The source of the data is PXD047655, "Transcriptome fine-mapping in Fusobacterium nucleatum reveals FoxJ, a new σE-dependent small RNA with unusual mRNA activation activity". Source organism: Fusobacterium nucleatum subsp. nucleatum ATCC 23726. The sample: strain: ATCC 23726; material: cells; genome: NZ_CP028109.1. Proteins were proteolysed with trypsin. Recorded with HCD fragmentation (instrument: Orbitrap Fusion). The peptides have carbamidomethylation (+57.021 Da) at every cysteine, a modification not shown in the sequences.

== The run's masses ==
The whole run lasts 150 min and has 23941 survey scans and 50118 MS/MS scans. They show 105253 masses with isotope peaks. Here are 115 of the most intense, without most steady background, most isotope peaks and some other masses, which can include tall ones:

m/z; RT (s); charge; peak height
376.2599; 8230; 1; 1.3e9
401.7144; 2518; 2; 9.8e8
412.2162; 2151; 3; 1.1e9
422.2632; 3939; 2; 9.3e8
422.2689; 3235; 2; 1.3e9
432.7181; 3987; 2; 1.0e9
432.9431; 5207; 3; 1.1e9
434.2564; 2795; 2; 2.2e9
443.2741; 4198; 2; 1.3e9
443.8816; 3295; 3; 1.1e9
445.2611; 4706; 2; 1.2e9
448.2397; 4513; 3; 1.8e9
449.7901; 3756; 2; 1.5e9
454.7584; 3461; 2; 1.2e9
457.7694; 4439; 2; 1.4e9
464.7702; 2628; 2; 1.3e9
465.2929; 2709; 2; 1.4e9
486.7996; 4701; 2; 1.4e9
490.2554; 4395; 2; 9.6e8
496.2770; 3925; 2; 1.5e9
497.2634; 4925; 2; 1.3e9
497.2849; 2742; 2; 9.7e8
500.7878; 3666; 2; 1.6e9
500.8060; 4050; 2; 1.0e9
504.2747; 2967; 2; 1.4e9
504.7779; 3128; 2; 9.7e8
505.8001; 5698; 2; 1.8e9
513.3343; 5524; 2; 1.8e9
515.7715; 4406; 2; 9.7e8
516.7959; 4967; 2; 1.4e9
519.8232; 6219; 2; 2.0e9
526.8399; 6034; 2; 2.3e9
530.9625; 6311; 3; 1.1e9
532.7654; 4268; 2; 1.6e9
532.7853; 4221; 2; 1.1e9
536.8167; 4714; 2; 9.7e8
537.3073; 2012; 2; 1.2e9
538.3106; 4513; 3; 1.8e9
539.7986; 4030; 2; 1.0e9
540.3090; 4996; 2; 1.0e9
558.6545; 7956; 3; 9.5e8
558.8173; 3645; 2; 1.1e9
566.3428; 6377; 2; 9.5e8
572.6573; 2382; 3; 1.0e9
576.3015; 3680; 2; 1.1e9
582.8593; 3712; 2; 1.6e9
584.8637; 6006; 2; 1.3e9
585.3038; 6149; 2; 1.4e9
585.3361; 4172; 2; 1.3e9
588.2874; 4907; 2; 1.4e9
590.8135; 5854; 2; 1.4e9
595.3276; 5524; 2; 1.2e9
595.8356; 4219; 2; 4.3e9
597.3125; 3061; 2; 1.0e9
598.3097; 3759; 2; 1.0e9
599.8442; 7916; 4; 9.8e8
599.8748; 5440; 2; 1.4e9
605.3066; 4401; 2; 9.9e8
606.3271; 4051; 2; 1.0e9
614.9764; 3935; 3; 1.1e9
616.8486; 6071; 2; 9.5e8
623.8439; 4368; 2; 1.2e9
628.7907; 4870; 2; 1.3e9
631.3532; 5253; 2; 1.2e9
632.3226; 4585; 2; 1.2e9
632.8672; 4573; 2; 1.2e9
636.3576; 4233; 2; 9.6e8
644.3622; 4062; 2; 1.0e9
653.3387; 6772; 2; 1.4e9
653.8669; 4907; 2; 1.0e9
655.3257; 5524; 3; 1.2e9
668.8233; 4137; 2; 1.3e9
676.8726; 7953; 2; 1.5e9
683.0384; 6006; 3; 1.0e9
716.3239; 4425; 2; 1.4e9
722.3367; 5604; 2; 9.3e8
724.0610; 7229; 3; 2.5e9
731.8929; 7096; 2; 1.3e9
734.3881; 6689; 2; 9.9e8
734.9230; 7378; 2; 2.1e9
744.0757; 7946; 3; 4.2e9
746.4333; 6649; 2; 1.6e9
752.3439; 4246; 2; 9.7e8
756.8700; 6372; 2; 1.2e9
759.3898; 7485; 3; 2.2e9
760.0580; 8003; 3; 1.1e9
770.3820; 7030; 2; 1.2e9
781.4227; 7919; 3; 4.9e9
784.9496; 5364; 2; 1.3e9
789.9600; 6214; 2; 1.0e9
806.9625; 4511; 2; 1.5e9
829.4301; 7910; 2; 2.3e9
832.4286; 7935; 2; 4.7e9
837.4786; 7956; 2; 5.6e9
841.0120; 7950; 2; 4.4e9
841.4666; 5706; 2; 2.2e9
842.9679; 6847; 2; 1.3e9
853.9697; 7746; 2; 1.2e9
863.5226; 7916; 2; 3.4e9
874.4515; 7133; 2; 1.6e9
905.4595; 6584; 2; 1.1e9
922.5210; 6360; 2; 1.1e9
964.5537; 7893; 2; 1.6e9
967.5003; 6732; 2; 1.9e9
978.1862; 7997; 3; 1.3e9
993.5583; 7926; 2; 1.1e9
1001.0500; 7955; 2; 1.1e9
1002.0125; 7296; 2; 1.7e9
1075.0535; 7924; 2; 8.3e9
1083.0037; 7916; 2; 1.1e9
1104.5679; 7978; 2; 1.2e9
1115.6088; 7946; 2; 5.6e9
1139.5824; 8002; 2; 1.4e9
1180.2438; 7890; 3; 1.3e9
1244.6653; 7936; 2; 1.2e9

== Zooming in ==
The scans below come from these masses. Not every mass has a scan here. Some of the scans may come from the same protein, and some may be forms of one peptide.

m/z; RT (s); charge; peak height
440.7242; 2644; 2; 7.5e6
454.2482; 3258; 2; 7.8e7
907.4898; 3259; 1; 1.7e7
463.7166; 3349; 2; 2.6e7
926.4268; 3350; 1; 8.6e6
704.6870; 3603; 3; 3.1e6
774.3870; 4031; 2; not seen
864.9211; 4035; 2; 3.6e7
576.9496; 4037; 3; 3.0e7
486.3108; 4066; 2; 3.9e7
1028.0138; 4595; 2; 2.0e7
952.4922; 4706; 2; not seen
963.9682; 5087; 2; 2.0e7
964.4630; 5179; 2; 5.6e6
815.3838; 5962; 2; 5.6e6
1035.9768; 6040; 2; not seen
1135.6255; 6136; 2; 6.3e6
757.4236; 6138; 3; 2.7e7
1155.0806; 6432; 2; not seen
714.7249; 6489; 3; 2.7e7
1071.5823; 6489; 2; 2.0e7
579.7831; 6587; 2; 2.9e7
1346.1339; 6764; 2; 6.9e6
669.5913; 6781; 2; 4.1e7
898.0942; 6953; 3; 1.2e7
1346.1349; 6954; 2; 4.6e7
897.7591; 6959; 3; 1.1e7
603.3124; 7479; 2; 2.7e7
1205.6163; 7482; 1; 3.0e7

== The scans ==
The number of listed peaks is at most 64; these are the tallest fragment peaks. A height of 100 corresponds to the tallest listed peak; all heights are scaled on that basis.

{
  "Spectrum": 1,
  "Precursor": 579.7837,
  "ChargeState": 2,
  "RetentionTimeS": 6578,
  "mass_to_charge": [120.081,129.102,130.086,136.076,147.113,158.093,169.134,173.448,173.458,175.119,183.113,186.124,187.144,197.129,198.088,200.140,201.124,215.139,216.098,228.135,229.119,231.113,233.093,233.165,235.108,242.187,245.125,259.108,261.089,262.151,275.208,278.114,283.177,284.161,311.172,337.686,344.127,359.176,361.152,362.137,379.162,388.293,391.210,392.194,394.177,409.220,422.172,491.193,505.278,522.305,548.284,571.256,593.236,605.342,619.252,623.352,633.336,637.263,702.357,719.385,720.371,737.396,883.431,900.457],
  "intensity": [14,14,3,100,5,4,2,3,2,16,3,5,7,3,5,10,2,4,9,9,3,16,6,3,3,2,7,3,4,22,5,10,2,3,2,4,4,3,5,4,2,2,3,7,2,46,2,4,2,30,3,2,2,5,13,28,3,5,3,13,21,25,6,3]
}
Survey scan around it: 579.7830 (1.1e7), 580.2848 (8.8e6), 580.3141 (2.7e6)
What it could be:
1. [Gln->pyro-Glu]-QFYNTLFSR (prob. 0.99)
Source protein: ABC transporter, substrate-binding protein, family 5 (HMPREF0397_0075, D5RA40)
Fragment ions:
ion	m/z
F immonium	120.081
Y immonium	136.076
y1-NH3	158.093
y1	175.119
TL-CO internal	187.144
TL-H2O internal	197.129
NT-H2O internal	198.088
TL internal	215.139
NT internal	216.098
a2	231.113
FS internal	235.108
y2-NH3	245.125
b2	259.108
y2	262.151
YN internal	278.114
YNT-H2O internal	361.152
YNT internal	379.162
y3-H2O	391.210
y3-NH3	392.194
a3	394.177
y3	409.220
b3	422.172
y4-NH3	505.278
y4	522.305
y5-H2O	605.342
b5-H2O	619.252
y5	623.352
b5	637.263
y6-H2O	719.385
y6-NH3	720.371
y6	737.396
y7-NH3	883.431
y7	900.457

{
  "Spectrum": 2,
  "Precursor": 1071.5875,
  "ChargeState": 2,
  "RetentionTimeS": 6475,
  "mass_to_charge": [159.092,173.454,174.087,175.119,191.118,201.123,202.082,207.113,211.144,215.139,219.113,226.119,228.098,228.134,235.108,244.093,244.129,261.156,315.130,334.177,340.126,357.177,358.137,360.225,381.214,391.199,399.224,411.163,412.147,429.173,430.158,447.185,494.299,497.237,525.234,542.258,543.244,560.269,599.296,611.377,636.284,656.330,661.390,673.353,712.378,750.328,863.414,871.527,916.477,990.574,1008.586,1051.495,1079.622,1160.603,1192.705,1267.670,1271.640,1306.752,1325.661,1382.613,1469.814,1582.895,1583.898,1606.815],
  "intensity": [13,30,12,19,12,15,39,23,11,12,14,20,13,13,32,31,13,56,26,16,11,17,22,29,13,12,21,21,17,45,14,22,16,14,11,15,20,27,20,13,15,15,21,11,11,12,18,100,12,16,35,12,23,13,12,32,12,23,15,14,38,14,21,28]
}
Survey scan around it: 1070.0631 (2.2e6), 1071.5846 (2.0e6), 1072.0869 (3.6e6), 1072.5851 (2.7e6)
What it could be:
1. NSSSALLYNLAHPITSIVNK (prob. 0.99)
Source protein: ABC transporter, substrate-binding protein, family 5 (HMPREF0397_0075, D5RA40)
Fragment ions:
ion	m/z
a2	174.087
SI internal	201.123
b2	202.082
PI internal	211.144
IT internal	215.139
NL internal	228.134
y2-NH3	244.129
y2	261.156
b4-H2O	358.137
y3	360.225
LYN internal	391.199
PITS internal	399.224
b5-H2O	429.173
b5-NH3	430.158
b5	447.185
b6-H2O	542.258
b6-NH3	543.244
b6	560.269
PITSIV internal	611.377
b7-NH3	656.330
y6	661.390
b7	673.353
y8	871.527
y9-H2O	990.574
y9	1008.586
y10	1079.622
y11	1192.705
b12	1271.640
y12	1306.752
y13	1469.814
y14	1582.895
y14 M+1	1583.898
Looks chimeric with: SFVAGADIAEMSTLNSDEGTK [z=2] - b2 235.108, b3 334.177, y6 636.284, y7 750.328, y8 863.414, y10 1051.495, y13 1382.613

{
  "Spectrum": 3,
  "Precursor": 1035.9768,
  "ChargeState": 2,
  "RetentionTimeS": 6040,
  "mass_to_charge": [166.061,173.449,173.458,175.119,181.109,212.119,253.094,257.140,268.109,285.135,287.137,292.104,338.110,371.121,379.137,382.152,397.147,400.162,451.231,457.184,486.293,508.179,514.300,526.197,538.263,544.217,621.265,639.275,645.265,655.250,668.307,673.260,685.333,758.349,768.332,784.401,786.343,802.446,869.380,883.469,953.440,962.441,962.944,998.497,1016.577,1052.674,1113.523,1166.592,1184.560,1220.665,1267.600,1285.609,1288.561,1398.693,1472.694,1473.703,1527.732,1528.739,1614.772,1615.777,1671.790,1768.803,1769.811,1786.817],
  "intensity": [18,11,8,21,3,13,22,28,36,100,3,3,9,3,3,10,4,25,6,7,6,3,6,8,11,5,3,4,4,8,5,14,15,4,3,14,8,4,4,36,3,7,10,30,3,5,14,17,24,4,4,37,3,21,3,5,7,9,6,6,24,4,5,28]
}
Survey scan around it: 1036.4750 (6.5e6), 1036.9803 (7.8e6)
What it could be:
1. FHDGSELTADDVVFSFER (prob. 0.99)
Source protein: ABC transporter, substrate-binding protein, family 5 (HMPREF0397_0075, D5RA40)
Fragment ions:
ion	m/z
y1	175.119
HD internal	253.094
a2	257.140
b2	285.135
y2-NH3	287.137
b3-H2O	382.152
HDGS internal	397.147
b3	400.162
y3	451.231
b4	457.184
y4	538.263
b5	544.217
a6	645.265
b6-H2O	655.250
y5-NH3	668.307
b6	673.260
y5	685.333
b14-H2O²⁺	758.349
b7-H2O	768.332
y6	784.401
b7	786.343
b8-H2O	869.380
y7	883.469
y17-H2O²⁺	953.440
y17²⁺	962.441
y17²⁺ M+1	962.944
y8	998.497
y9	1113.523
y10	1184.560
y11-H2O	1267.600
y11	1285.609
y12	1398.693
y13	1527.732
y13 M+1	1528.739
y14	1614.772
y14 M+1	1615.777
y15	1671.790
y16-H2O	1768.803
y16-H2O M+1	1769.811
y16	1786.817

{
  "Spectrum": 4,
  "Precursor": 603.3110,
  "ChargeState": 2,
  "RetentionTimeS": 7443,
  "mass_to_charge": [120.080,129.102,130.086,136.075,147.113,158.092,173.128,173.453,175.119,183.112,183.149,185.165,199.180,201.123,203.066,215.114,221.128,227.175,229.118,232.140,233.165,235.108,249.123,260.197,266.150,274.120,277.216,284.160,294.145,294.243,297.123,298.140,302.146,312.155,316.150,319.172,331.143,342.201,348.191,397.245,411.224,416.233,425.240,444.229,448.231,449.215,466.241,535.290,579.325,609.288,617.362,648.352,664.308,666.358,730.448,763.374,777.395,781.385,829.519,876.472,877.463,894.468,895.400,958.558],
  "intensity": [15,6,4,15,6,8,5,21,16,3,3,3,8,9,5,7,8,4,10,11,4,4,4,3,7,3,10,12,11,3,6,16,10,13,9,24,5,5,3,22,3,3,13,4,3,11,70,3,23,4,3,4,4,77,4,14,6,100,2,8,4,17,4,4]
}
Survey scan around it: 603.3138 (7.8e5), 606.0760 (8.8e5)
What it could be:
1. [Gln->pyro-Glu]-QSIIDSIFSGR (prob. 0.99)
Source protein: ABC transporter, substrate-binding protein, family 5 (HMPREF0397_0075, D5RA40)
Fragment ions:
ion	m/z
F immonium	120.080
y1-NH3	158.092
SI-CO internal	173.128
y1	175.119
SI-H2O internal	183.112
II-CO internal	199.180
SI internal	201.123
DS internal	203.066
y2-NH3	215.114
II internal	227.175
ID internal	229.118
y2	232.140
FS internal	235.108
a3	284.160
b3-H2O	294.145
IDS-H2O internal	298.140
y3-NH3	302.146
b3	312.155
IDS internal	316.150
y3	319.172
IID internal	342.201
SIF internal	348.191
a4	397.245
b4	425.240
y4-H2O	448.231
y4-NH3	449.215
y4	466.241
y5	579.325
b6-H2O	609.288
y6-H2O	648.352
y6	666.358
y7-H2O	763.374
y7	781.385
y8	894.468

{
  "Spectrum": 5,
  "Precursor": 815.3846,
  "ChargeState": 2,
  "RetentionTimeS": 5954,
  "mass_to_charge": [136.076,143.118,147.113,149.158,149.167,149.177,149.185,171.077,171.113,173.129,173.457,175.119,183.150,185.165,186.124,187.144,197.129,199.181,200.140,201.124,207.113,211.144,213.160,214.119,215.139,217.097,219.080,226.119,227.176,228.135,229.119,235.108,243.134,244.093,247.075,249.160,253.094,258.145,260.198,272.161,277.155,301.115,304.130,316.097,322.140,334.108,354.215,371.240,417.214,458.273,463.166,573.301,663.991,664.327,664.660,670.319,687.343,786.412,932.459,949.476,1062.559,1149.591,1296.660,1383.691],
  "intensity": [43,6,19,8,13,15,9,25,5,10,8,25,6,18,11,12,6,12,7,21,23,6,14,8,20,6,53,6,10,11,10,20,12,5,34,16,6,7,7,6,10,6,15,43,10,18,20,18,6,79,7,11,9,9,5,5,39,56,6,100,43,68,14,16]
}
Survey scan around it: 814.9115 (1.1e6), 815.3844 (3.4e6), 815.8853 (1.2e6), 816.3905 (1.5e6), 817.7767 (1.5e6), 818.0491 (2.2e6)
What it could be:
1. DMSFSLYVNDSPVR (prob. 0.99)
Source protein: ABC transporter, substrate-binding protein, family 5 (HMPREF0397_0075, D5RA40)
Fragment ions:
ion	m/z
Y immonium	136.076
SL-CO internal	173.129
y1	175.119
VN-CO internal	186.124
PV internal	197.129
SL internal	201.124
SF-CO internal	207.113
VN internal	214.119
SF-H2O internal	217.097
a2	219.080
SF internal	235.108
b2	247.075
LY-CO internal	249.160
LY internal	277.155
SFS-H2O internal	304.130
b3-H2O	316.097
SFS internal	322.140
b3	334.108
y3-NH3	354.215
y3	371.240
y4	458.273
b4-H2O	463.166
y5	573.301
y6-NH3	670.319
y6	687.343
y7	786.412
y8	949.476
y9	1062.559
y10	1149.591
y11	1296.660
y12	1383.691

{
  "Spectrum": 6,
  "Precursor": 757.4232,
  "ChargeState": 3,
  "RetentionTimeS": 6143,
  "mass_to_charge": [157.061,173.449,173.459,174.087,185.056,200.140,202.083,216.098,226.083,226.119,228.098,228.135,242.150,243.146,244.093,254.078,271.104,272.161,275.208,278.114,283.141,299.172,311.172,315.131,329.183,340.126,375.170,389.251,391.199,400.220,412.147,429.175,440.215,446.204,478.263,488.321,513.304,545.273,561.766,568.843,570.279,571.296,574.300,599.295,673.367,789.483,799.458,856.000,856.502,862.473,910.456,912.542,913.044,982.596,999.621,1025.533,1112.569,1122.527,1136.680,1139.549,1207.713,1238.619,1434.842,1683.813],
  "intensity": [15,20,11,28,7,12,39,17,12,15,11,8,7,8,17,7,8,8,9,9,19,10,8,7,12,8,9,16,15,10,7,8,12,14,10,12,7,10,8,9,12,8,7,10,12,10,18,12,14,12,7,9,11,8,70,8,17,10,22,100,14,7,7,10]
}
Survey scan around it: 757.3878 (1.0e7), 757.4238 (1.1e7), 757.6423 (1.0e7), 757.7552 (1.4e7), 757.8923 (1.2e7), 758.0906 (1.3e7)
Compared with scan 2, this peptide measures about 128.09 Da heavier. Shared peaks include that scan's b2. Moved by the same mass: that scan's y2 to 389.251 (y3 here), y3 to 488.321 (y4 here), y6 to 789.483 (y7 here), y8 to 999.621 (y9 here), y9 to 1136.680 (y10 here).
What it could be:
1. NSSSALLYNLAHPITSIVNKK (prob. 0.99)
Source protein: ABC transporter, substrate-binding protein, family 5 (HMPREF0397_0075, D5RA40)
Fragment ions:
ion	m/z
a2	174.087
b2-NH3	185.056
b2	202.083
b3-H2O	271.104
SAL internal	272.161
y2	275.208
NLA internal	299.172
y3	389.251
LYN internal	391.199
b5-H2O	429.175
y4	488.321
y10²⁺	568.843
y7	789.483
y14²⁺	799.458
y15²⁺	856.000
y15²⁺ M+1	856.502
y16²⁺	912.542
y16²⁺ M+1	913.044
y9-NH3	982.596
y9	999.621
y10	1136.680
y11	1207.713
y13	1434.842

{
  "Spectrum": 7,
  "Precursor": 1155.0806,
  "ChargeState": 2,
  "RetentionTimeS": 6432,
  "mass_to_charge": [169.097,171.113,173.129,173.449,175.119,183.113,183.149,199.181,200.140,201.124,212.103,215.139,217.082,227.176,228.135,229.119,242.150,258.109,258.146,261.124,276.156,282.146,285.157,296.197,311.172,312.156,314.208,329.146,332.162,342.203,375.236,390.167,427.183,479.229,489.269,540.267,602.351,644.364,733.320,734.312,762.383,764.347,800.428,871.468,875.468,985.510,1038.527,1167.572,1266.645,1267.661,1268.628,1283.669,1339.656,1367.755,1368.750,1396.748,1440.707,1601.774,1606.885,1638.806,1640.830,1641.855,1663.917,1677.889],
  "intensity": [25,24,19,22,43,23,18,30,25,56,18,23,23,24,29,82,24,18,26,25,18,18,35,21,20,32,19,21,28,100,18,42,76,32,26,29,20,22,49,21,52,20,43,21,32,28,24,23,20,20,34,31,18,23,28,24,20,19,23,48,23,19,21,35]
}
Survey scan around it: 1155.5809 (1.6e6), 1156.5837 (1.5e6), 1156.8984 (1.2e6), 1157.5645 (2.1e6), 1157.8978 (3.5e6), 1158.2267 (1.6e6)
What it could be:
1. LDLISEPTTATEYICLNVEK (prob. 0.99)
Source protein: ABC transporter, substrate-binding protein, family 5 (HMPREF0397_0075, D5RA40)
Fragment ions:
ion	m/z
a2	201.124
b2	229.119
y2-H2O	258.146
y2	276.156
a3	314.208
b3	342.203
y4	489.269
y5	602.351
y6	762.383
y7	875.468
y8	1038.527
y9	1167.572
y10	1268.628
y11	1339.656
y12	1440.707
y14	1638.806

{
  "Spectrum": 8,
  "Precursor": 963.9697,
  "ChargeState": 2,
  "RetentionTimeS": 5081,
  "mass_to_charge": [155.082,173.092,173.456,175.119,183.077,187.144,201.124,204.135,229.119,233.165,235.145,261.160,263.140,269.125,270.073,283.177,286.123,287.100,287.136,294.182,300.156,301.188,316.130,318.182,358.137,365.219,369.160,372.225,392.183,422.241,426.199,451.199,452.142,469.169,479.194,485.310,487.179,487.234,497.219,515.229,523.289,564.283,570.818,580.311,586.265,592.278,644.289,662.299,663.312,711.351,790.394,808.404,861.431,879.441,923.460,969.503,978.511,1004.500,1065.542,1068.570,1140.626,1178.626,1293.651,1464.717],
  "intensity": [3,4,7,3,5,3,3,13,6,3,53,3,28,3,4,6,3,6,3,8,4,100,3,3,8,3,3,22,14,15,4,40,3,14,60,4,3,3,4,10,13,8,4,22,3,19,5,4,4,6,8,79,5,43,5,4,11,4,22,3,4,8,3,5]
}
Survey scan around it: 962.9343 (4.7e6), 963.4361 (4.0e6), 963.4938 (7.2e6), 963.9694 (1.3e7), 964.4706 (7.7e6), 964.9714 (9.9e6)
What it could be:
1. YVEAGNDLSVAPMGTGAFK (prob. 0.99)
Source protein: ABC transporter, substrate-binding protein, family 5 (HMPREF0397_0075, D5RA40)
Fragment ions:
ion	m/z
LS internal	201.124
VE internal	229.119
a2	235.145
b2	263.140
PMG internal	286.123
GND internal	287.100
GTGA internal	287.136
y2	294.182
VEA internal	300.156
AGND internal	358.137
y3	365.219
b3	392.183
y4	422.241
PMGTGA internal	515.229
y5	523.289
y6	580.311
y7	711.351
y8-H2O	790.394
y8	808.404
y9-H2O	861.431
y9	879.441
y10	978.511
y11	1065.542
y12	1178.626
y13	1293.651
y15	1464.717

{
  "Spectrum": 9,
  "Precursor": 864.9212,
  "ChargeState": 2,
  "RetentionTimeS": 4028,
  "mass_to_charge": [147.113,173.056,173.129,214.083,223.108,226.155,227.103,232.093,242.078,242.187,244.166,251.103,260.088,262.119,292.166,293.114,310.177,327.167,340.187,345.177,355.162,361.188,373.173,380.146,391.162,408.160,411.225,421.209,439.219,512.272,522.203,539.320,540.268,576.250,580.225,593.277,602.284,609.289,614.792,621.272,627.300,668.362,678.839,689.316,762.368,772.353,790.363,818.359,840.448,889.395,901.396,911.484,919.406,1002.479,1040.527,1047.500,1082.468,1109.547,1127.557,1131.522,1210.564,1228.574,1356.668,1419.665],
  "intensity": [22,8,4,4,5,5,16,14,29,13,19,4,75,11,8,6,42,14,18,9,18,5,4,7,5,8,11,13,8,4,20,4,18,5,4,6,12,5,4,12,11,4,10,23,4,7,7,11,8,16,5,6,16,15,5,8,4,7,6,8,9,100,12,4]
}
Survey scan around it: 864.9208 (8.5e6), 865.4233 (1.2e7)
What it could be:
1. DGSIKPELAESYEYK (prob. 0.99)
Source protein: ABC transporter, substrate-binding protein, family 5 (HMPREF0397_0075, D5RA40)
Fragment ions:
ion	m/z
y1	147.113
b2	173.056
SY-CO internal	223.108
KP internal	226.155
PE internal	227.103
a3	232.093
b3-H2O	242.078
IK internal	242.187
SY internal	251.103
b3	260.088
y2-H2O	292.166
YE internal	293.114
y2	310.177
PEL internal	340.187
a4	345.177
b4-H2O	355.162
b4	373.173
ESY internal	380.146
PELA internal	411.225
y3-H2O	421.209
y3	439.219
PELAE internal	540.268
y4	602.284
y10²⁺	614.792
PELAES internal	627.300
y11²⁺	678.839
y5	689.316
y6	818.359
b8	840.448
y7	889.395
b9	911.484
y8	1002.479
b10	1040.527
b11-H2O	1109.547
b11	1127.557
y9	1131.522
y10-H2O	1210.564
y10	1228.574
y11	1356.668
b13	1419.665

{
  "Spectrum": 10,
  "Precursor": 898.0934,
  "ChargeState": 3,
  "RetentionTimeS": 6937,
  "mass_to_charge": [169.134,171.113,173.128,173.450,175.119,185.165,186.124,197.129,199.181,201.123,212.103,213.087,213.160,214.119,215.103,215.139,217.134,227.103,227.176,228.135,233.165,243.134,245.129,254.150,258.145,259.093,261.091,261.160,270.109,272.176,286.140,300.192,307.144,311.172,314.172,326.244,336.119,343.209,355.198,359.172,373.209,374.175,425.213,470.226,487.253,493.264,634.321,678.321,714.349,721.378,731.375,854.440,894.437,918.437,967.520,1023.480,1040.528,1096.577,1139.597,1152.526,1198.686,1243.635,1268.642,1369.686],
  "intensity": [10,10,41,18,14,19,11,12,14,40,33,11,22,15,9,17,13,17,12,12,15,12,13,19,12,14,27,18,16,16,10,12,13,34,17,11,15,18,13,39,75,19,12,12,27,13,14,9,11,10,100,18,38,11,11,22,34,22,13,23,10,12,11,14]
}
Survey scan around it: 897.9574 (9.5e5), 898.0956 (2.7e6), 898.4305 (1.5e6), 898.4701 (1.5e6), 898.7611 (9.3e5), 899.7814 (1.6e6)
What it could be:
1. SIVNPNVFGYYDGLEEYPFNPEK picked at isotope +1 (prob. 0.80)
2. SIVN[Deamidated]PNVFGYYDGLEEYPFNPEK (prob. 0.05)
3. SIVNPN[Deamidated]VFGYYDGLEEYPFNPEK (prob. 0.05)
A deamidated peptide is hard to tell from a heavier isotope of the unmodified one.
Source protein: ABC transporter, substrate-binding protein, family 5 (HMPREF0397_0075, D5RA40)
Fragment ions under the best match:
ion	m/z
a2	173.128
b2	201.123
y2-H2O	258.145
DGL internal	286.140
b3	300.192
VNP internal	311.172
YDG internal	336.119
y3-H2O	355.198
PFN internal	359.172
y3	373.209
VNPN internal	425.213
y4-NH3	470.226
y4	487.253
y5	634.321
PNVFGY internal	678.321
y6-NH3	714.349
y6	731.375
b8-NH3	854.440
y7	894.437
y8	1023.480
y9	1152.526

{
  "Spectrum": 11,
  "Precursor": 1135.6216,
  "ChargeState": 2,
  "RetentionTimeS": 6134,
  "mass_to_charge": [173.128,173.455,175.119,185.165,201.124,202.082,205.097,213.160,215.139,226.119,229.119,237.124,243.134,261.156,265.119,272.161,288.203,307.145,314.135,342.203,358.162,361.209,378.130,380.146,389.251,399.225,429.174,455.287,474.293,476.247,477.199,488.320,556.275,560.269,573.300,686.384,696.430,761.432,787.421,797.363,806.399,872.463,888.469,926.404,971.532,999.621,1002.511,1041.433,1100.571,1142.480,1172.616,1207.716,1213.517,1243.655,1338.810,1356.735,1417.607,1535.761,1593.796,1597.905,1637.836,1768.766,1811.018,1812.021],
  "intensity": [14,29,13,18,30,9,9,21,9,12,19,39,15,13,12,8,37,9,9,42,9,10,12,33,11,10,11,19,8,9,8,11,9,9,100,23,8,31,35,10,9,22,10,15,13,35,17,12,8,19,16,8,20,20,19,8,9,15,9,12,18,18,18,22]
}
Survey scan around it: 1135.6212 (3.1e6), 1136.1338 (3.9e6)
The same neutral mass as scan 6, at another charge and at about the same time. Recurring here: that scan's b2, y3, y4, y9 and y11.
What it could be:
1. NSSSALLYNLAHPITSIVNKK (prob. 0.90)
Source protein: ABC transporter, substrate-binding protein, family 5 (HMPREF0397_0075, D5RA40)
Fragment ions:
ion	m/z
b2	202.082
y3	389.251
b5-H2O	429.174
y4	488.320
b6	560.269
y9	999.621
y11	1207.716
y14	1597.905

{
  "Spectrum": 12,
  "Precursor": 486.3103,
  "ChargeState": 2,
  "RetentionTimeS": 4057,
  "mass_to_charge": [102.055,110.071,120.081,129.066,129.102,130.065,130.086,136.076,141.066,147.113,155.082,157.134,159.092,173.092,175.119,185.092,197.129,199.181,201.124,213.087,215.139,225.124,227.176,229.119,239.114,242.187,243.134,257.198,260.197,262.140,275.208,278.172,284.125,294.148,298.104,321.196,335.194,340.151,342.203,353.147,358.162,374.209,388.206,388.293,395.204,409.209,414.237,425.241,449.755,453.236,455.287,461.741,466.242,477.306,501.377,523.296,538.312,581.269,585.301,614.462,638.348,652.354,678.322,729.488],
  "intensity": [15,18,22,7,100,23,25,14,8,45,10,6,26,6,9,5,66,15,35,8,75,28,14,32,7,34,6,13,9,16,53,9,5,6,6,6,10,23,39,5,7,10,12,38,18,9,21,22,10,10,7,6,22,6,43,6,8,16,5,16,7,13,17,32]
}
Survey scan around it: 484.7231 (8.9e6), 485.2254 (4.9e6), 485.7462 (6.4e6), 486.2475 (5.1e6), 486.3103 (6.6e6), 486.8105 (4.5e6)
What it could be:
1. ELDIILKK (prob. 0.95)
2. EIDLIIKK (prob. 0.05)
I/L variants: identical fragment masses.
Source protein: ABC transporter, substrate-binding protein, family 5 (HMPREF0397_0075, D5RA40)
Fragment ions under the best match:
ion	m/z
a1	102.055
y1-H2O	129.102
y1-NH3	130.086
y1	147.113
a2	215.139
b2-H2O	225.124
b2	243.134
y2-H2O	257.198
y2	275.208
b3-H2O	340.151
LDI internal	342.203
b3	358.162
y3	388.293
b4-H2O	453.236
LDII internal	455.287
p-H2O²⁺	477.306
y4	501.377
y5	614.462
y6	729.488

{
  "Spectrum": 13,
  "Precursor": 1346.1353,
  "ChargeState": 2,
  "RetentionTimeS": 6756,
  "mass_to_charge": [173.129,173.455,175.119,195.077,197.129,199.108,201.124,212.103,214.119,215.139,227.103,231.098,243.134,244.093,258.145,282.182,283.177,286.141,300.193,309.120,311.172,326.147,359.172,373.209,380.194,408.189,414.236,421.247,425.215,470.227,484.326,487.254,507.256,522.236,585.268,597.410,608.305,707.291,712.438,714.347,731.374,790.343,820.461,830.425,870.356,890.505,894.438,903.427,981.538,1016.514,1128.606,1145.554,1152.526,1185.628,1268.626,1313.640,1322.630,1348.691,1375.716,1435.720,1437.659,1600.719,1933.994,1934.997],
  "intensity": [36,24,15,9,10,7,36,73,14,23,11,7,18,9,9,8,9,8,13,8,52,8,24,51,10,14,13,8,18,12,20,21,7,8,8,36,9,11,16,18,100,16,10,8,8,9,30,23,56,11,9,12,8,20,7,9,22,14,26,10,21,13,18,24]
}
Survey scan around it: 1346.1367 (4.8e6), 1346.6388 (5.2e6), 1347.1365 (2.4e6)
What it could be:
1. SIVNPNVFGYYDGLEEYPFNPEK (prob. 0.99)
Source protein: ABC transporter, substrate-binding protein, family 5 (HMPREF0397_0075, D5RA40)
Fragment ions:
ion	m/z
a2	173.129
b2	201.124
y2-H2O	258.145
b3-H2O	282.182
DGL internal	286.141
b3	300.193
VNP internal	311.172
NPN internal	326.147
PFN internal	359.172
y3	373.209
b4	414.236
VNPN internal	425.215
y4-NH3	470.227
y4	487.254
YPFN internal	522.236
PFNPE internal	585.268
b6-NH3	608.305
y6-NH3	714.347
y6	731.374
y7	894.438
y9	1152.526
y11	1322.630
y12	1437.659
y13	1600.719

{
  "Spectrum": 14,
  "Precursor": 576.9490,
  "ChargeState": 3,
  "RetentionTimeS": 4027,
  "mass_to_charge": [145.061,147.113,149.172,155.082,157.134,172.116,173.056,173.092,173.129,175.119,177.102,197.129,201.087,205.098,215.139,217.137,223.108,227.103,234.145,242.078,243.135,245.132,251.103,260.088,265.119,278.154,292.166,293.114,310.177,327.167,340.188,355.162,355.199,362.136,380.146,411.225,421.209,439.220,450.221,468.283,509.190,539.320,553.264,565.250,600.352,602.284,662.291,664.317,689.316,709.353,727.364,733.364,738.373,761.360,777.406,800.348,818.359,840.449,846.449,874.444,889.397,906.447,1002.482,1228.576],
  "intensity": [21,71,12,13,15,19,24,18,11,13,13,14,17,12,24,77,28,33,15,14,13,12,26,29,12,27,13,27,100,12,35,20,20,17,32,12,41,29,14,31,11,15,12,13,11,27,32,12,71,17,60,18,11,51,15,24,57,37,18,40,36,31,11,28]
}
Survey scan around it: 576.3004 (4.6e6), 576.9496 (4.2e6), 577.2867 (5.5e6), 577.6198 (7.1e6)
Same neutral mass as scan 9, in a different charge state and at about the same time. The peaks in common include scan 9's y2, y3, y4, y5, y6, y7, y8 and y10.
What it could be:
1. DGSIKPELAESYEYK (prob. 0.99)
Source protein: ABC transporter, substrate-binding protein, family 5 (HMPREF0397_0075, D5RA40)
Fragment ions:
ion	m/z
a2	145.061
y1	147.113
b2	173.056
AE-CO internal	173.092
AE internal	201.087
EL-CO internal	215.139
SY-CO internal	223.108
PE internal	227.103
b3-H2O	242.078
EL internal	243.135
SY internal	251.103
b3	260.088
YE-CO internal	265.119
y2-H2O	292.166
YE internal	293.114
y2	310.177
PEL internal	340.188
b4-H2O	355.162
KPE internal	355.199
ESY-H2O internal	362.136
ESY internal	380.146
PELA internal	411.225
y3-H2O	421.209
y3	439.220
IKPE internal	468.283
ESYE internal	509.190
y4	602.284
y5	689.316
b7-H2O	709.353
b7	727.364
y6-H2O	800.348
y6	818.359
b8	840.449
y7	889.397
y8	1002.482
y10	1228.576

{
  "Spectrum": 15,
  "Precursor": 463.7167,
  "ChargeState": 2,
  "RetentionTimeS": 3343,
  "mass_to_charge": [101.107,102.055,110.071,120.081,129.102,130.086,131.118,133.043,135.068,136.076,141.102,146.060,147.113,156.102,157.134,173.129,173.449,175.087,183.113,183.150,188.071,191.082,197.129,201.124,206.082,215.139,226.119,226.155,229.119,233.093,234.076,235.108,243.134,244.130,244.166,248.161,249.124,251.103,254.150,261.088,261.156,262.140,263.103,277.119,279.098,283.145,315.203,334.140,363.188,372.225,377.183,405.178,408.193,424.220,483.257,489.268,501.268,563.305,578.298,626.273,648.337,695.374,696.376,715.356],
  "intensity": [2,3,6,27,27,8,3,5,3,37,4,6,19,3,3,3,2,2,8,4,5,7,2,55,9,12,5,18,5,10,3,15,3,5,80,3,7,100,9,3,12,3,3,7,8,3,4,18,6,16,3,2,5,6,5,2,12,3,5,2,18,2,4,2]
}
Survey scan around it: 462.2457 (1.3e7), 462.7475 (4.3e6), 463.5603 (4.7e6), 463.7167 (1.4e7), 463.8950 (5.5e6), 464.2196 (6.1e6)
What it could be:
1. DYFEGAPK (prob. 0.99)
Source protein: ABC transporter, substrate-binding protein, family 5 (HMPREF0397_0075, D5RA40)
Fragment ions:
ion	m/z
K immonium	101.107
E immonium	102.055
F immonium	120.081
y1-H2O	129.102
y1-NH3	130.086
Y immonium	136.076
y1	147.113
GAP internal	226.119
y2-H2O	226.155
y2	244.166
FE-CO internal	249.124
a2	251.103
b2-H2O	261.088
FE internal	277.119
b2	279.098
y3	315.203
FEG internal	334.140
y4	372.225
FEGA internal	405.178
y5-H2O	483.257
y5	501.268
y6	648.337

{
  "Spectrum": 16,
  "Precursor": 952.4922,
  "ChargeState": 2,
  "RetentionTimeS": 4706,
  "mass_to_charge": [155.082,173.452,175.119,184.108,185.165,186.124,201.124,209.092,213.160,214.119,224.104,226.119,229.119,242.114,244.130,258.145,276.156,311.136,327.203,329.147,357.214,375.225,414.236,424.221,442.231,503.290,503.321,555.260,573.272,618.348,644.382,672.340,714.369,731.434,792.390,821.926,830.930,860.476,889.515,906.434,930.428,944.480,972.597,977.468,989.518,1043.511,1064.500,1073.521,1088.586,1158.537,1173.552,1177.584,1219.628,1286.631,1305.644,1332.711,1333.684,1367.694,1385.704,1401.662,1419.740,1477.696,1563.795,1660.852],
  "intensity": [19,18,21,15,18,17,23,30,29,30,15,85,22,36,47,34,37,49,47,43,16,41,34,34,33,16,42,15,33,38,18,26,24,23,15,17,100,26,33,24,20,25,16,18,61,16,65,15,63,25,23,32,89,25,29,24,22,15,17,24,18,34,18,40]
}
What it could be:
1. DKPGSSIMVEEIDKVEK (prob. 0.99)
Source protein: ABC transporter, substrate-binding protein, family 5 (HMPREF0397_0075, D5RA40)
Fragment ions:
ion	m/z
PG internal	155.082
SI internal	201.124
PGS-H2O internal	224.104
b2-H2O	226.119
VE internal	229.119
PGS internal	242.114
b2	244.130
y2-H2O	258.145
y2	276.156
PGSS internal	329.147
y3-H2O	357.214
y3	375.225
PGSSI internal	442.231
y4	503.321
PGSSIM internal	573.272
y5	618.348
y6	731.434
y15-H2O²⁺	821.926
y15²⁺	830.930
y7	860.476
y8	989.518
y9	1088.586
b11	1173.552
y10	1219.628
b12	1286.631
y11	1332.711
b13	1401.662
y12	1419.740
y14	1563.795
y15	1660.852

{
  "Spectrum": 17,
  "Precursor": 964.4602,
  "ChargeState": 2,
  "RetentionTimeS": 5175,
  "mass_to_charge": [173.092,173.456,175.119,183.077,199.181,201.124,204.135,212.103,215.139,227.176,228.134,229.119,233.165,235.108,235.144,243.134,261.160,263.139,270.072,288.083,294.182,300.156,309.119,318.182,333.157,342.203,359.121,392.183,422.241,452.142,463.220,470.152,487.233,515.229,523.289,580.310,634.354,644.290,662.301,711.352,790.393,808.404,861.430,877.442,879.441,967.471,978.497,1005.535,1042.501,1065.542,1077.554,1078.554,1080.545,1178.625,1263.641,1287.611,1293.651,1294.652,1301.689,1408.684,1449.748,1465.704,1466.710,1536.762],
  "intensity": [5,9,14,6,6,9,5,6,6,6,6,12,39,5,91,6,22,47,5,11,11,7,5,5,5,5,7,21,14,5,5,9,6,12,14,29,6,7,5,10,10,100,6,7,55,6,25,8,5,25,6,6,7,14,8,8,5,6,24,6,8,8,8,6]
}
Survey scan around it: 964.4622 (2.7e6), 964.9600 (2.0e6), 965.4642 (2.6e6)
Relative to scan 8, this peptide measures about 0.98 Da heavier. The peaks in common include that scan's y5, y6, y7, y8, y9, y11, y12 and y13. Moved by the same mass: that scan's y15 to 1465.704.
What it could be:
1. YVEAGN[Deamidated]DLSVAPMGTGAFK (prob. 0.98)
Source protein: ABC transporter, substrate-binding protein, family 5 (HMPREF0397_0075, D5RA40)
Fragment ions:
ion	m/z
LS internal	201.124
VE internal	229.119
a2	235.144
b2	263.139
GN[Deamidated]D internal	288.083
y2	294.182
VEA internal	300.156
AGN[Deamidated]D internal	359.121
b3	392.183
y4	422.241
b4	463.220
PMGTGA internal	515.229
y5	523.289
y6	580.310
y7	711.352
y8-H2O	790.393
y8	808.404
y9-H2O	861.430
y9	879.441
y11	1065.542
y12	1178.625
y13	1293.651
y13 M+1	1294.652
y14	1408.684
y15	1465.704
y15 M+1	1466.710

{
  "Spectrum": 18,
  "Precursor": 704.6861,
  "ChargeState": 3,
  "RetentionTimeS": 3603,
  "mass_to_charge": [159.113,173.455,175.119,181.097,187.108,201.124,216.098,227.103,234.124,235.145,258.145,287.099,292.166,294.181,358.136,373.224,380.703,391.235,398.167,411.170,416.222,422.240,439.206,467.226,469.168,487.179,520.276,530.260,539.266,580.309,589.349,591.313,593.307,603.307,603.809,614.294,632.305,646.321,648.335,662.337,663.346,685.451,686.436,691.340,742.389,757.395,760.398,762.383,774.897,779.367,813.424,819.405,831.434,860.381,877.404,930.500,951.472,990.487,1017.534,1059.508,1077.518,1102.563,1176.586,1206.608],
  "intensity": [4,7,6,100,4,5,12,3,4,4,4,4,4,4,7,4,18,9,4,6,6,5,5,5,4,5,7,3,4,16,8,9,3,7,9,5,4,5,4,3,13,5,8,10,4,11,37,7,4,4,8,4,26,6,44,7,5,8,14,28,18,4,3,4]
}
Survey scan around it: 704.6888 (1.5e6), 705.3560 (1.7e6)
What it could be:
1. KYVEAGNDLNIAPM[Oxidation]GTGAFK (prob. 0.99)
Source protein: a variant or close relative of ABC transporter, substrate-binding protein, family 5 (HMPREF0397_0075, D5RA40)
Fragment ions:
ion	m/z
GTG internal	216.098
GND internal	287.099
b2	292.166
y2	294.181
AGND internal	358.136
b3-H2O	373.224
b3	391.235
y4	422.240
b8²⁺	439.206
b4	520.276
y6	580.309
b5	591.313
b6	648.335
y7-CH4SO	663.346
y8-CH4SO	760.398
b7	762.383
y9-CH4SO	831.434
b8-NH3	860.381
b8	877.404
b9	990.487

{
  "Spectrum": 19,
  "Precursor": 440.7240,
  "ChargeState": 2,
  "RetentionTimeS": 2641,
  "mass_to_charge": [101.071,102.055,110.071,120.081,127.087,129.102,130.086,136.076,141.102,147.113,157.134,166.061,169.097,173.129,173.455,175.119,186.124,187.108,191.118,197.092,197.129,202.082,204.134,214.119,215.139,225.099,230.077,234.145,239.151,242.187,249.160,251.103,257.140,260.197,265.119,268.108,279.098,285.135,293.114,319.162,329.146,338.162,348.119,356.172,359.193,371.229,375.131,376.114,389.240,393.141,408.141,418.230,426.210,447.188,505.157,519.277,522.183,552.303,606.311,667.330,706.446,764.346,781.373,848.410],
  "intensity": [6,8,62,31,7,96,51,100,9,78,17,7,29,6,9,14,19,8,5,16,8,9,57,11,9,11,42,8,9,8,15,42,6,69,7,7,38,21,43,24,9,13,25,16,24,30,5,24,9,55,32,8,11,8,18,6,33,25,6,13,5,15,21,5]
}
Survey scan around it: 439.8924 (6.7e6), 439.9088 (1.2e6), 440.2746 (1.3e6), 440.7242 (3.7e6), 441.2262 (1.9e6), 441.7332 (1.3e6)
What it could be:
1. VNDYEIK (prob. 0.99)
Source protein: ABC transporter, substrate-binding protein, family 5 (HMPREF0397_0075, D5RA40)
Fragment ions:
ion	m/z
E immonium	102.055
y1-H2O	129.102
y1-NH3	130.086
Y immonium	136.076
y1	147.113
a2	186.124
b2-NH3	197.092
b2	214.119
y2-H2O	242.187
y2	260.197
b3	329.146
y3-H2O	371.229
y3	389.240
NDY internal	393.141
DYE internal	408.141
NDYE internal	522.183
y4	552.303
y5	667.330
y6-NH3	764.346
y6	781.373
Looks chimeric with: IAFHSNQTVDGK [z=3] - y2 204.134, y3 319.162, y4 418.230, y5 519.277, y8 848.410

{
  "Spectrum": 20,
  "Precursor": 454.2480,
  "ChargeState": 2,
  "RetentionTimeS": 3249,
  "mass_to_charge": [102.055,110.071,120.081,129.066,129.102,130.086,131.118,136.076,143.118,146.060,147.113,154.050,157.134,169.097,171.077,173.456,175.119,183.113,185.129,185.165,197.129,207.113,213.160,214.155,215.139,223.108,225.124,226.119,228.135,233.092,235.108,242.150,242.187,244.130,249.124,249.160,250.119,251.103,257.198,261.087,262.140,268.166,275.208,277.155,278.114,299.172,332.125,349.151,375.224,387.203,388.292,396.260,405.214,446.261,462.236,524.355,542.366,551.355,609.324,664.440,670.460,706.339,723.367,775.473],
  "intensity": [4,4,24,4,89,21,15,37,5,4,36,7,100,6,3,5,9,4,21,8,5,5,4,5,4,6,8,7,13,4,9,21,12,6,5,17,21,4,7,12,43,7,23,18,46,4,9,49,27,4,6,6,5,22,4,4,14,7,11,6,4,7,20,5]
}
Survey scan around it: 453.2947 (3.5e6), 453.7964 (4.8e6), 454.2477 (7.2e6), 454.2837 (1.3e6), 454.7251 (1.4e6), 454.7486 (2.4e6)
What it could be:
1. ALNYAIDK (prob. 0.99)
Source protein: ABC transporter, substrate-binding protein, family 5 (HMPREF0397_0075, D5RA40)
Fragment ions:
ion	m/z
y1-H2O	129.102
y1-NH3	130.086
Y immonium	136.076
y1	147.113
a2	157.134
b2	185.129
y2-H2O	244.130
y2	262.140
b3	299.172
NYA internal	349.151
y3	375.224
y4	446.261
b4	462.236
y5	609.324
y6-NH3	706.339
y6	723.367

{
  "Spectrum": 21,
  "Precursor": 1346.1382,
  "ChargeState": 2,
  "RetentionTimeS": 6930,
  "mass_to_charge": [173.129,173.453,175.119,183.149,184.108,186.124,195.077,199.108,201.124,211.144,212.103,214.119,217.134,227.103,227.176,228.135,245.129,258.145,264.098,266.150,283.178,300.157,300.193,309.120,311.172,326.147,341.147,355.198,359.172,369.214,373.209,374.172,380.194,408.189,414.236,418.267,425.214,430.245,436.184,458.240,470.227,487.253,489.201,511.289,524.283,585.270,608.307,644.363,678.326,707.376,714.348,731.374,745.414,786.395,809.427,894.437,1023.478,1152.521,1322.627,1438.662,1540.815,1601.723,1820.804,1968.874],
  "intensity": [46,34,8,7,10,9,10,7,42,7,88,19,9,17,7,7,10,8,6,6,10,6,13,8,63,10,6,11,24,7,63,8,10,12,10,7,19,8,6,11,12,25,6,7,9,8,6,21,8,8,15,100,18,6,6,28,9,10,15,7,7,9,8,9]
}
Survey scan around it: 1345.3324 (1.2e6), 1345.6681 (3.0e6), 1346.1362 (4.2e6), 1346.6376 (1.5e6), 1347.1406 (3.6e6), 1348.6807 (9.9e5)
Same precursor as scan 13, but 3 min later. Recurring here: scan 13's b3, b4, y3, y4, y6, y7, y9 and y11.
What it could be:
1. SIVNPNVFGYYDGLEEYPFNPEK (prob. 0.99)
Source protein: ABC transporter, substrate-binding protein, family 5 (HMPREF0397_0075, D5RA40)
Fragment ions:
ion	m/z
a2	173.129
NP-CO internal	184.108
VN-CO internal	186.124
PE-CO internal	199.108
b2	201.124
NP internal	212.103
VN internal	214.119
PF-CO internal	217.134
PE internal	227.103
PF internal	245.129
y2-H2O	258.145
GLE internal	300.157
b3	300.193
VNP internal	311.172
NPN internal	326.147
NPE internal	341.147
y3-H2O	355.198
PFN internal	359.172
y3	373.209
YPF internal	408.189
b4	414.236
VNPN internal	425.214
PNVF internal	458.240
y4-NH3	470.227
y4	487.253
b5	511.289
PFNPE internal	585.270
b6-NH3	608.307
PNVFGY internal	678.326
b7-NH3	707.376
y6-NH3	714.348
y6	731.374
y7	894.437
y8	1023.478
y9	1152.521
y11	1322.627
y15	1820.804

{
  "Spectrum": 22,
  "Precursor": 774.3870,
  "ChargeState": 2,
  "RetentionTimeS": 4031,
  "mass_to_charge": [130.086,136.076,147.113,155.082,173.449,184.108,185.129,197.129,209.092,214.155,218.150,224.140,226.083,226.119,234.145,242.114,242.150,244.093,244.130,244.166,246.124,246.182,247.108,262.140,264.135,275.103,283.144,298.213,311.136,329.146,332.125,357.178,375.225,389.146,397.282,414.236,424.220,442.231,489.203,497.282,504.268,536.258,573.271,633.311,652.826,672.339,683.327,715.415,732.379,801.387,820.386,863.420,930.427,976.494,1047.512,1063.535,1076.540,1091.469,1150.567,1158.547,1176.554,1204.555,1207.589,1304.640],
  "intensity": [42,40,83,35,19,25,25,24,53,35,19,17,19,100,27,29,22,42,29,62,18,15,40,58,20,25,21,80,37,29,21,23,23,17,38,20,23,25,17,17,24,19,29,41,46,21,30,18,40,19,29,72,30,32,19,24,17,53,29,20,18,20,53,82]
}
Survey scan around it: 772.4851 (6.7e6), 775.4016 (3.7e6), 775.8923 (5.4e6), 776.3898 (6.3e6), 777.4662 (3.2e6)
Relative to scan 16, the neutral mass is about 356.21 Da lighter. The peaks in common include that scan's b2. Shifted by that mass: that scan's y4 to 147.113 (y1 here), y5 to 262.140 (y2 here), y6 to 375.225 (y3 here), y7 to 504.268 (y4 here), y8 to 633.311 (y5 here).
What it could be:
1. DKPGSSIMVEEIDK (prob. 0.99)
Source protein: ABC transporter, substrate-binding protein, family 5 (HMPREF0397_0075, D5RA40)
Fragment ions:
ion	m/z
y1-NH3	130.086
y1	147.113
b2-H2O	226.119
PGS internal	242.114
b2	244.130
y2	262.140
PGSS internal	329.146
y3	375.225
PGSSI internal	442.231
MVEE internal	489.203
y4	504.268
PGSSIM internal	573.271
y5	633.311
y12²⁺	652.826
y6	732.379
y7	863.420
y9	1063.535
y10	1150.567
y11	1207.589
y12	1304.640

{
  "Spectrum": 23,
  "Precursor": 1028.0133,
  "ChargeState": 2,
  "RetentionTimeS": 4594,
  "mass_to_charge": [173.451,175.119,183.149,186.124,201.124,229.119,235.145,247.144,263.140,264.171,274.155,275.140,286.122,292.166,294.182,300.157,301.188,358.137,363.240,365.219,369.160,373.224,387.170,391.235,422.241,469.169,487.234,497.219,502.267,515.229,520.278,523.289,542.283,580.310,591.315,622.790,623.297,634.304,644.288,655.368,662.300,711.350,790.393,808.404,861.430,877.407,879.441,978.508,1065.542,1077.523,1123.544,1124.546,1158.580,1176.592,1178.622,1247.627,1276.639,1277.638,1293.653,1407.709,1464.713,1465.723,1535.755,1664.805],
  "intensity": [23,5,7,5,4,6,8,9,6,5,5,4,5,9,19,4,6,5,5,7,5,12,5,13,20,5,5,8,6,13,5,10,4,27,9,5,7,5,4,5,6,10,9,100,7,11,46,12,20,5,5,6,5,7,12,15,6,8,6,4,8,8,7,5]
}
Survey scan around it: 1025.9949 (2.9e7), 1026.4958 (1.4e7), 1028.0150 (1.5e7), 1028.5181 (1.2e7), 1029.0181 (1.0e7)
Compared with scan 8, the neutral mass is about 128.09 Da heavier. Shared peaks include that scan's y7, y8, y9, y10, y11, y12, y13 and y15. Shifted by that mass: that scan's b2 to 391.235 (b3 here), b3 to 520.278 (b4 here).
What it could be:
1. KYVEAGNDLSVAPMGTGAFK (prob. 0.99)
Source protein: ABC transporter, substrate-binding protein, family 5 (HMPREF0397_0075, D5RA40)
Fragment ions:
ion	m/z
LS internal	201.124
VE internal	229.119
YV-CO internal	235.145
YV internal	263.140
a2	264.171
b2-H2O	274.155
b2-NH3	275.140
PMG internal	286.122
b2	292.166
y2	294.182
VEA internal	300.157
AGND internal	358.137
a3	363.240
y3	365.219
b3-H2O	373.224
PMGT internal	387.170
b3	391.235
y4	422.241
b4-H2O	502.267
PMGTGA internal	515.229
b4	520.278
y5	523.289
y6	580.310
b5	591.315
y7	711.350
y8-H2O	790.393
y8	808.404
y9-H2O	861.430
b8	877.407
y9	879.441
y10	978.508
y11	1065.542
b10	1077.523
b11-H2O	1158.580
b11	1176.592
y12	1178.622
b12	1247.627
y13-NH3	1276.639
y13-NH3 M+1	1277.638
y13	1293.653
y14	1407.709
y15	1464.713
y15 M+1	1465.723
y16	1535.755
y17	1664.805

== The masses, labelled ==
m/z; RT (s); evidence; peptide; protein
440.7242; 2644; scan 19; VNDYEIK; ABC transporter, substrate-binding protein, family 5 (D5RA40)
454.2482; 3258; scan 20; ALNYAIDK; ABC transporter, substrate-binding protein, family 5 (D5RA40)
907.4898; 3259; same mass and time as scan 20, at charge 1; ALNYAIDK; ABC transporter, substrate-binding protein, family 5 (D5RA40)
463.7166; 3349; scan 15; DYFEGAPK; ABC transporter, substrate-binding protein, family 5 (D5RA40)
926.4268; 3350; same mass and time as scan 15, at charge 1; DYFEGAPK; ABC transporter, substrate-binding protein, family 5 (D5RA40)
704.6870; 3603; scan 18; KYVEAGNDLNIAPM[Oxidation]GTGAFK; a variant or close relative of ABC transporter, substrate-binding protein, family 5 (D5RA40)
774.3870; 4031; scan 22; DKPGSSIMVEEIDK; ABC transporter, substrate-binding protein, family 5 (D5RA40)
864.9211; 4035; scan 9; DGSIKPELAESYEYK; ABC transporter, substrate-binding protein, family 5 (D5RA40)
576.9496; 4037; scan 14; DGSIKPELAESYEYK; ABC transporter, substrate-binding protein, family 5 (D5RA40)
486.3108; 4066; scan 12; ELDIILKK; ABC transporter, substrate-binding protein, family 5 (D5RA40)
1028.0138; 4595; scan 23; KYVEAGNDLSVAPMGTGAFK; ABC transporter, substrate-binding protein, family 5 (D5RA40)
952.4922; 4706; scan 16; DKPGSSIMVEEIDKVEK; ABC transporter, substrate-binding protein, family 5 (D5RA40)
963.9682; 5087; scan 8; YVEAGNDLSVAPMGTGAFK; ABC transporter, substrate-binding protein, family 5 (D5RA40)
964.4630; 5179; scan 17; YVEAGN[Deamidated]DLSVAPMGTGAFK; ABC transporter, substrate-binding protein, family 5 (D5RA40)
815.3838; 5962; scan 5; DMSFSLYVNDSPVR; ABC transporter, substrate-binding protein, family 5 (D5RA40)
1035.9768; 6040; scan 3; FHDGSELTADDVVFSFER; ABC transporter, substrate-binding protein, family 5 (D5RA40)
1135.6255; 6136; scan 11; NSSSALLYNLAHPITSIVNKK; ABC transporter, substrate-binding protein, family 5 (D5RA40)
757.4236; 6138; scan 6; NSSSALLYNLAHPITSIVNKK; ABC transporter, substrate-binding protein, family 5 (D5RA40)
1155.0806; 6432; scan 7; LDLISEPTTATEYICLNVEK; ABC transporter, substrate-binding protein, family 5 (D5RA40)
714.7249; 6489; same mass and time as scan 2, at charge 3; NSSSALLYNLAHPITSIVNK; ABC transporter, substrate-binding protein, family 5 (D5RA40)
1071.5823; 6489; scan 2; NSSSALLYNLAHPITSIVNK; ABC transporter, substrate-binding protein, family 5 (D5RA40)
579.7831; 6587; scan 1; [Gln->pyro-Glu]-QFYNTLFSR; ABC transporter, substrate-binding protein, family 5 (D5RA40)
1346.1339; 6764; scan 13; SIVNPNVFGYYDGLEEYPFNPEK; ABC transporter, substrate-binding protein, family 5 (D5RA40)
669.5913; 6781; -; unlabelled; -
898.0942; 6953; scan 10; SIVNPNVFGYYDGLEEYPFNPEK picked at isotope +1 (uncertain); ABC transporter, substrate-binding protein, family 5 (D5RA40)
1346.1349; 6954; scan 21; SIVNPNVFGYYDGLEEYPFNPEK; ABC transporter, substrate-binding protein, family 5 (D5RA40)
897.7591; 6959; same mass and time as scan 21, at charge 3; SIVNPNVFGYYDGLEEYPFNPEK; ABC transporter, substrate-binding protein, family 5 (D5RA40)
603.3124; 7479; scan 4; [Gln->pyro-Glu]-QSIIDSIFSGR; ABC transporter, substrate-binding protein, family 5 (D5RA40)
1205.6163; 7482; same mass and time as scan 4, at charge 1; [Gln->pyro-Glu]-QSIIDSIFSGR; ABC transporter, substrate-binding protein, family 5 (D5RA40)

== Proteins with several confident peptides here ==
- Scans 1, 2, 3, 4, 5, 6, 7, 8, 9, 10, 11, 12, 13, 14, 15, 16, 17, 18, 19, 20, 21, 22 and 23: 18 peptides of ABC transporter, substrate-binding protein, family 5 (HMPREF0397_0075, D5RA40) or of its close relatives.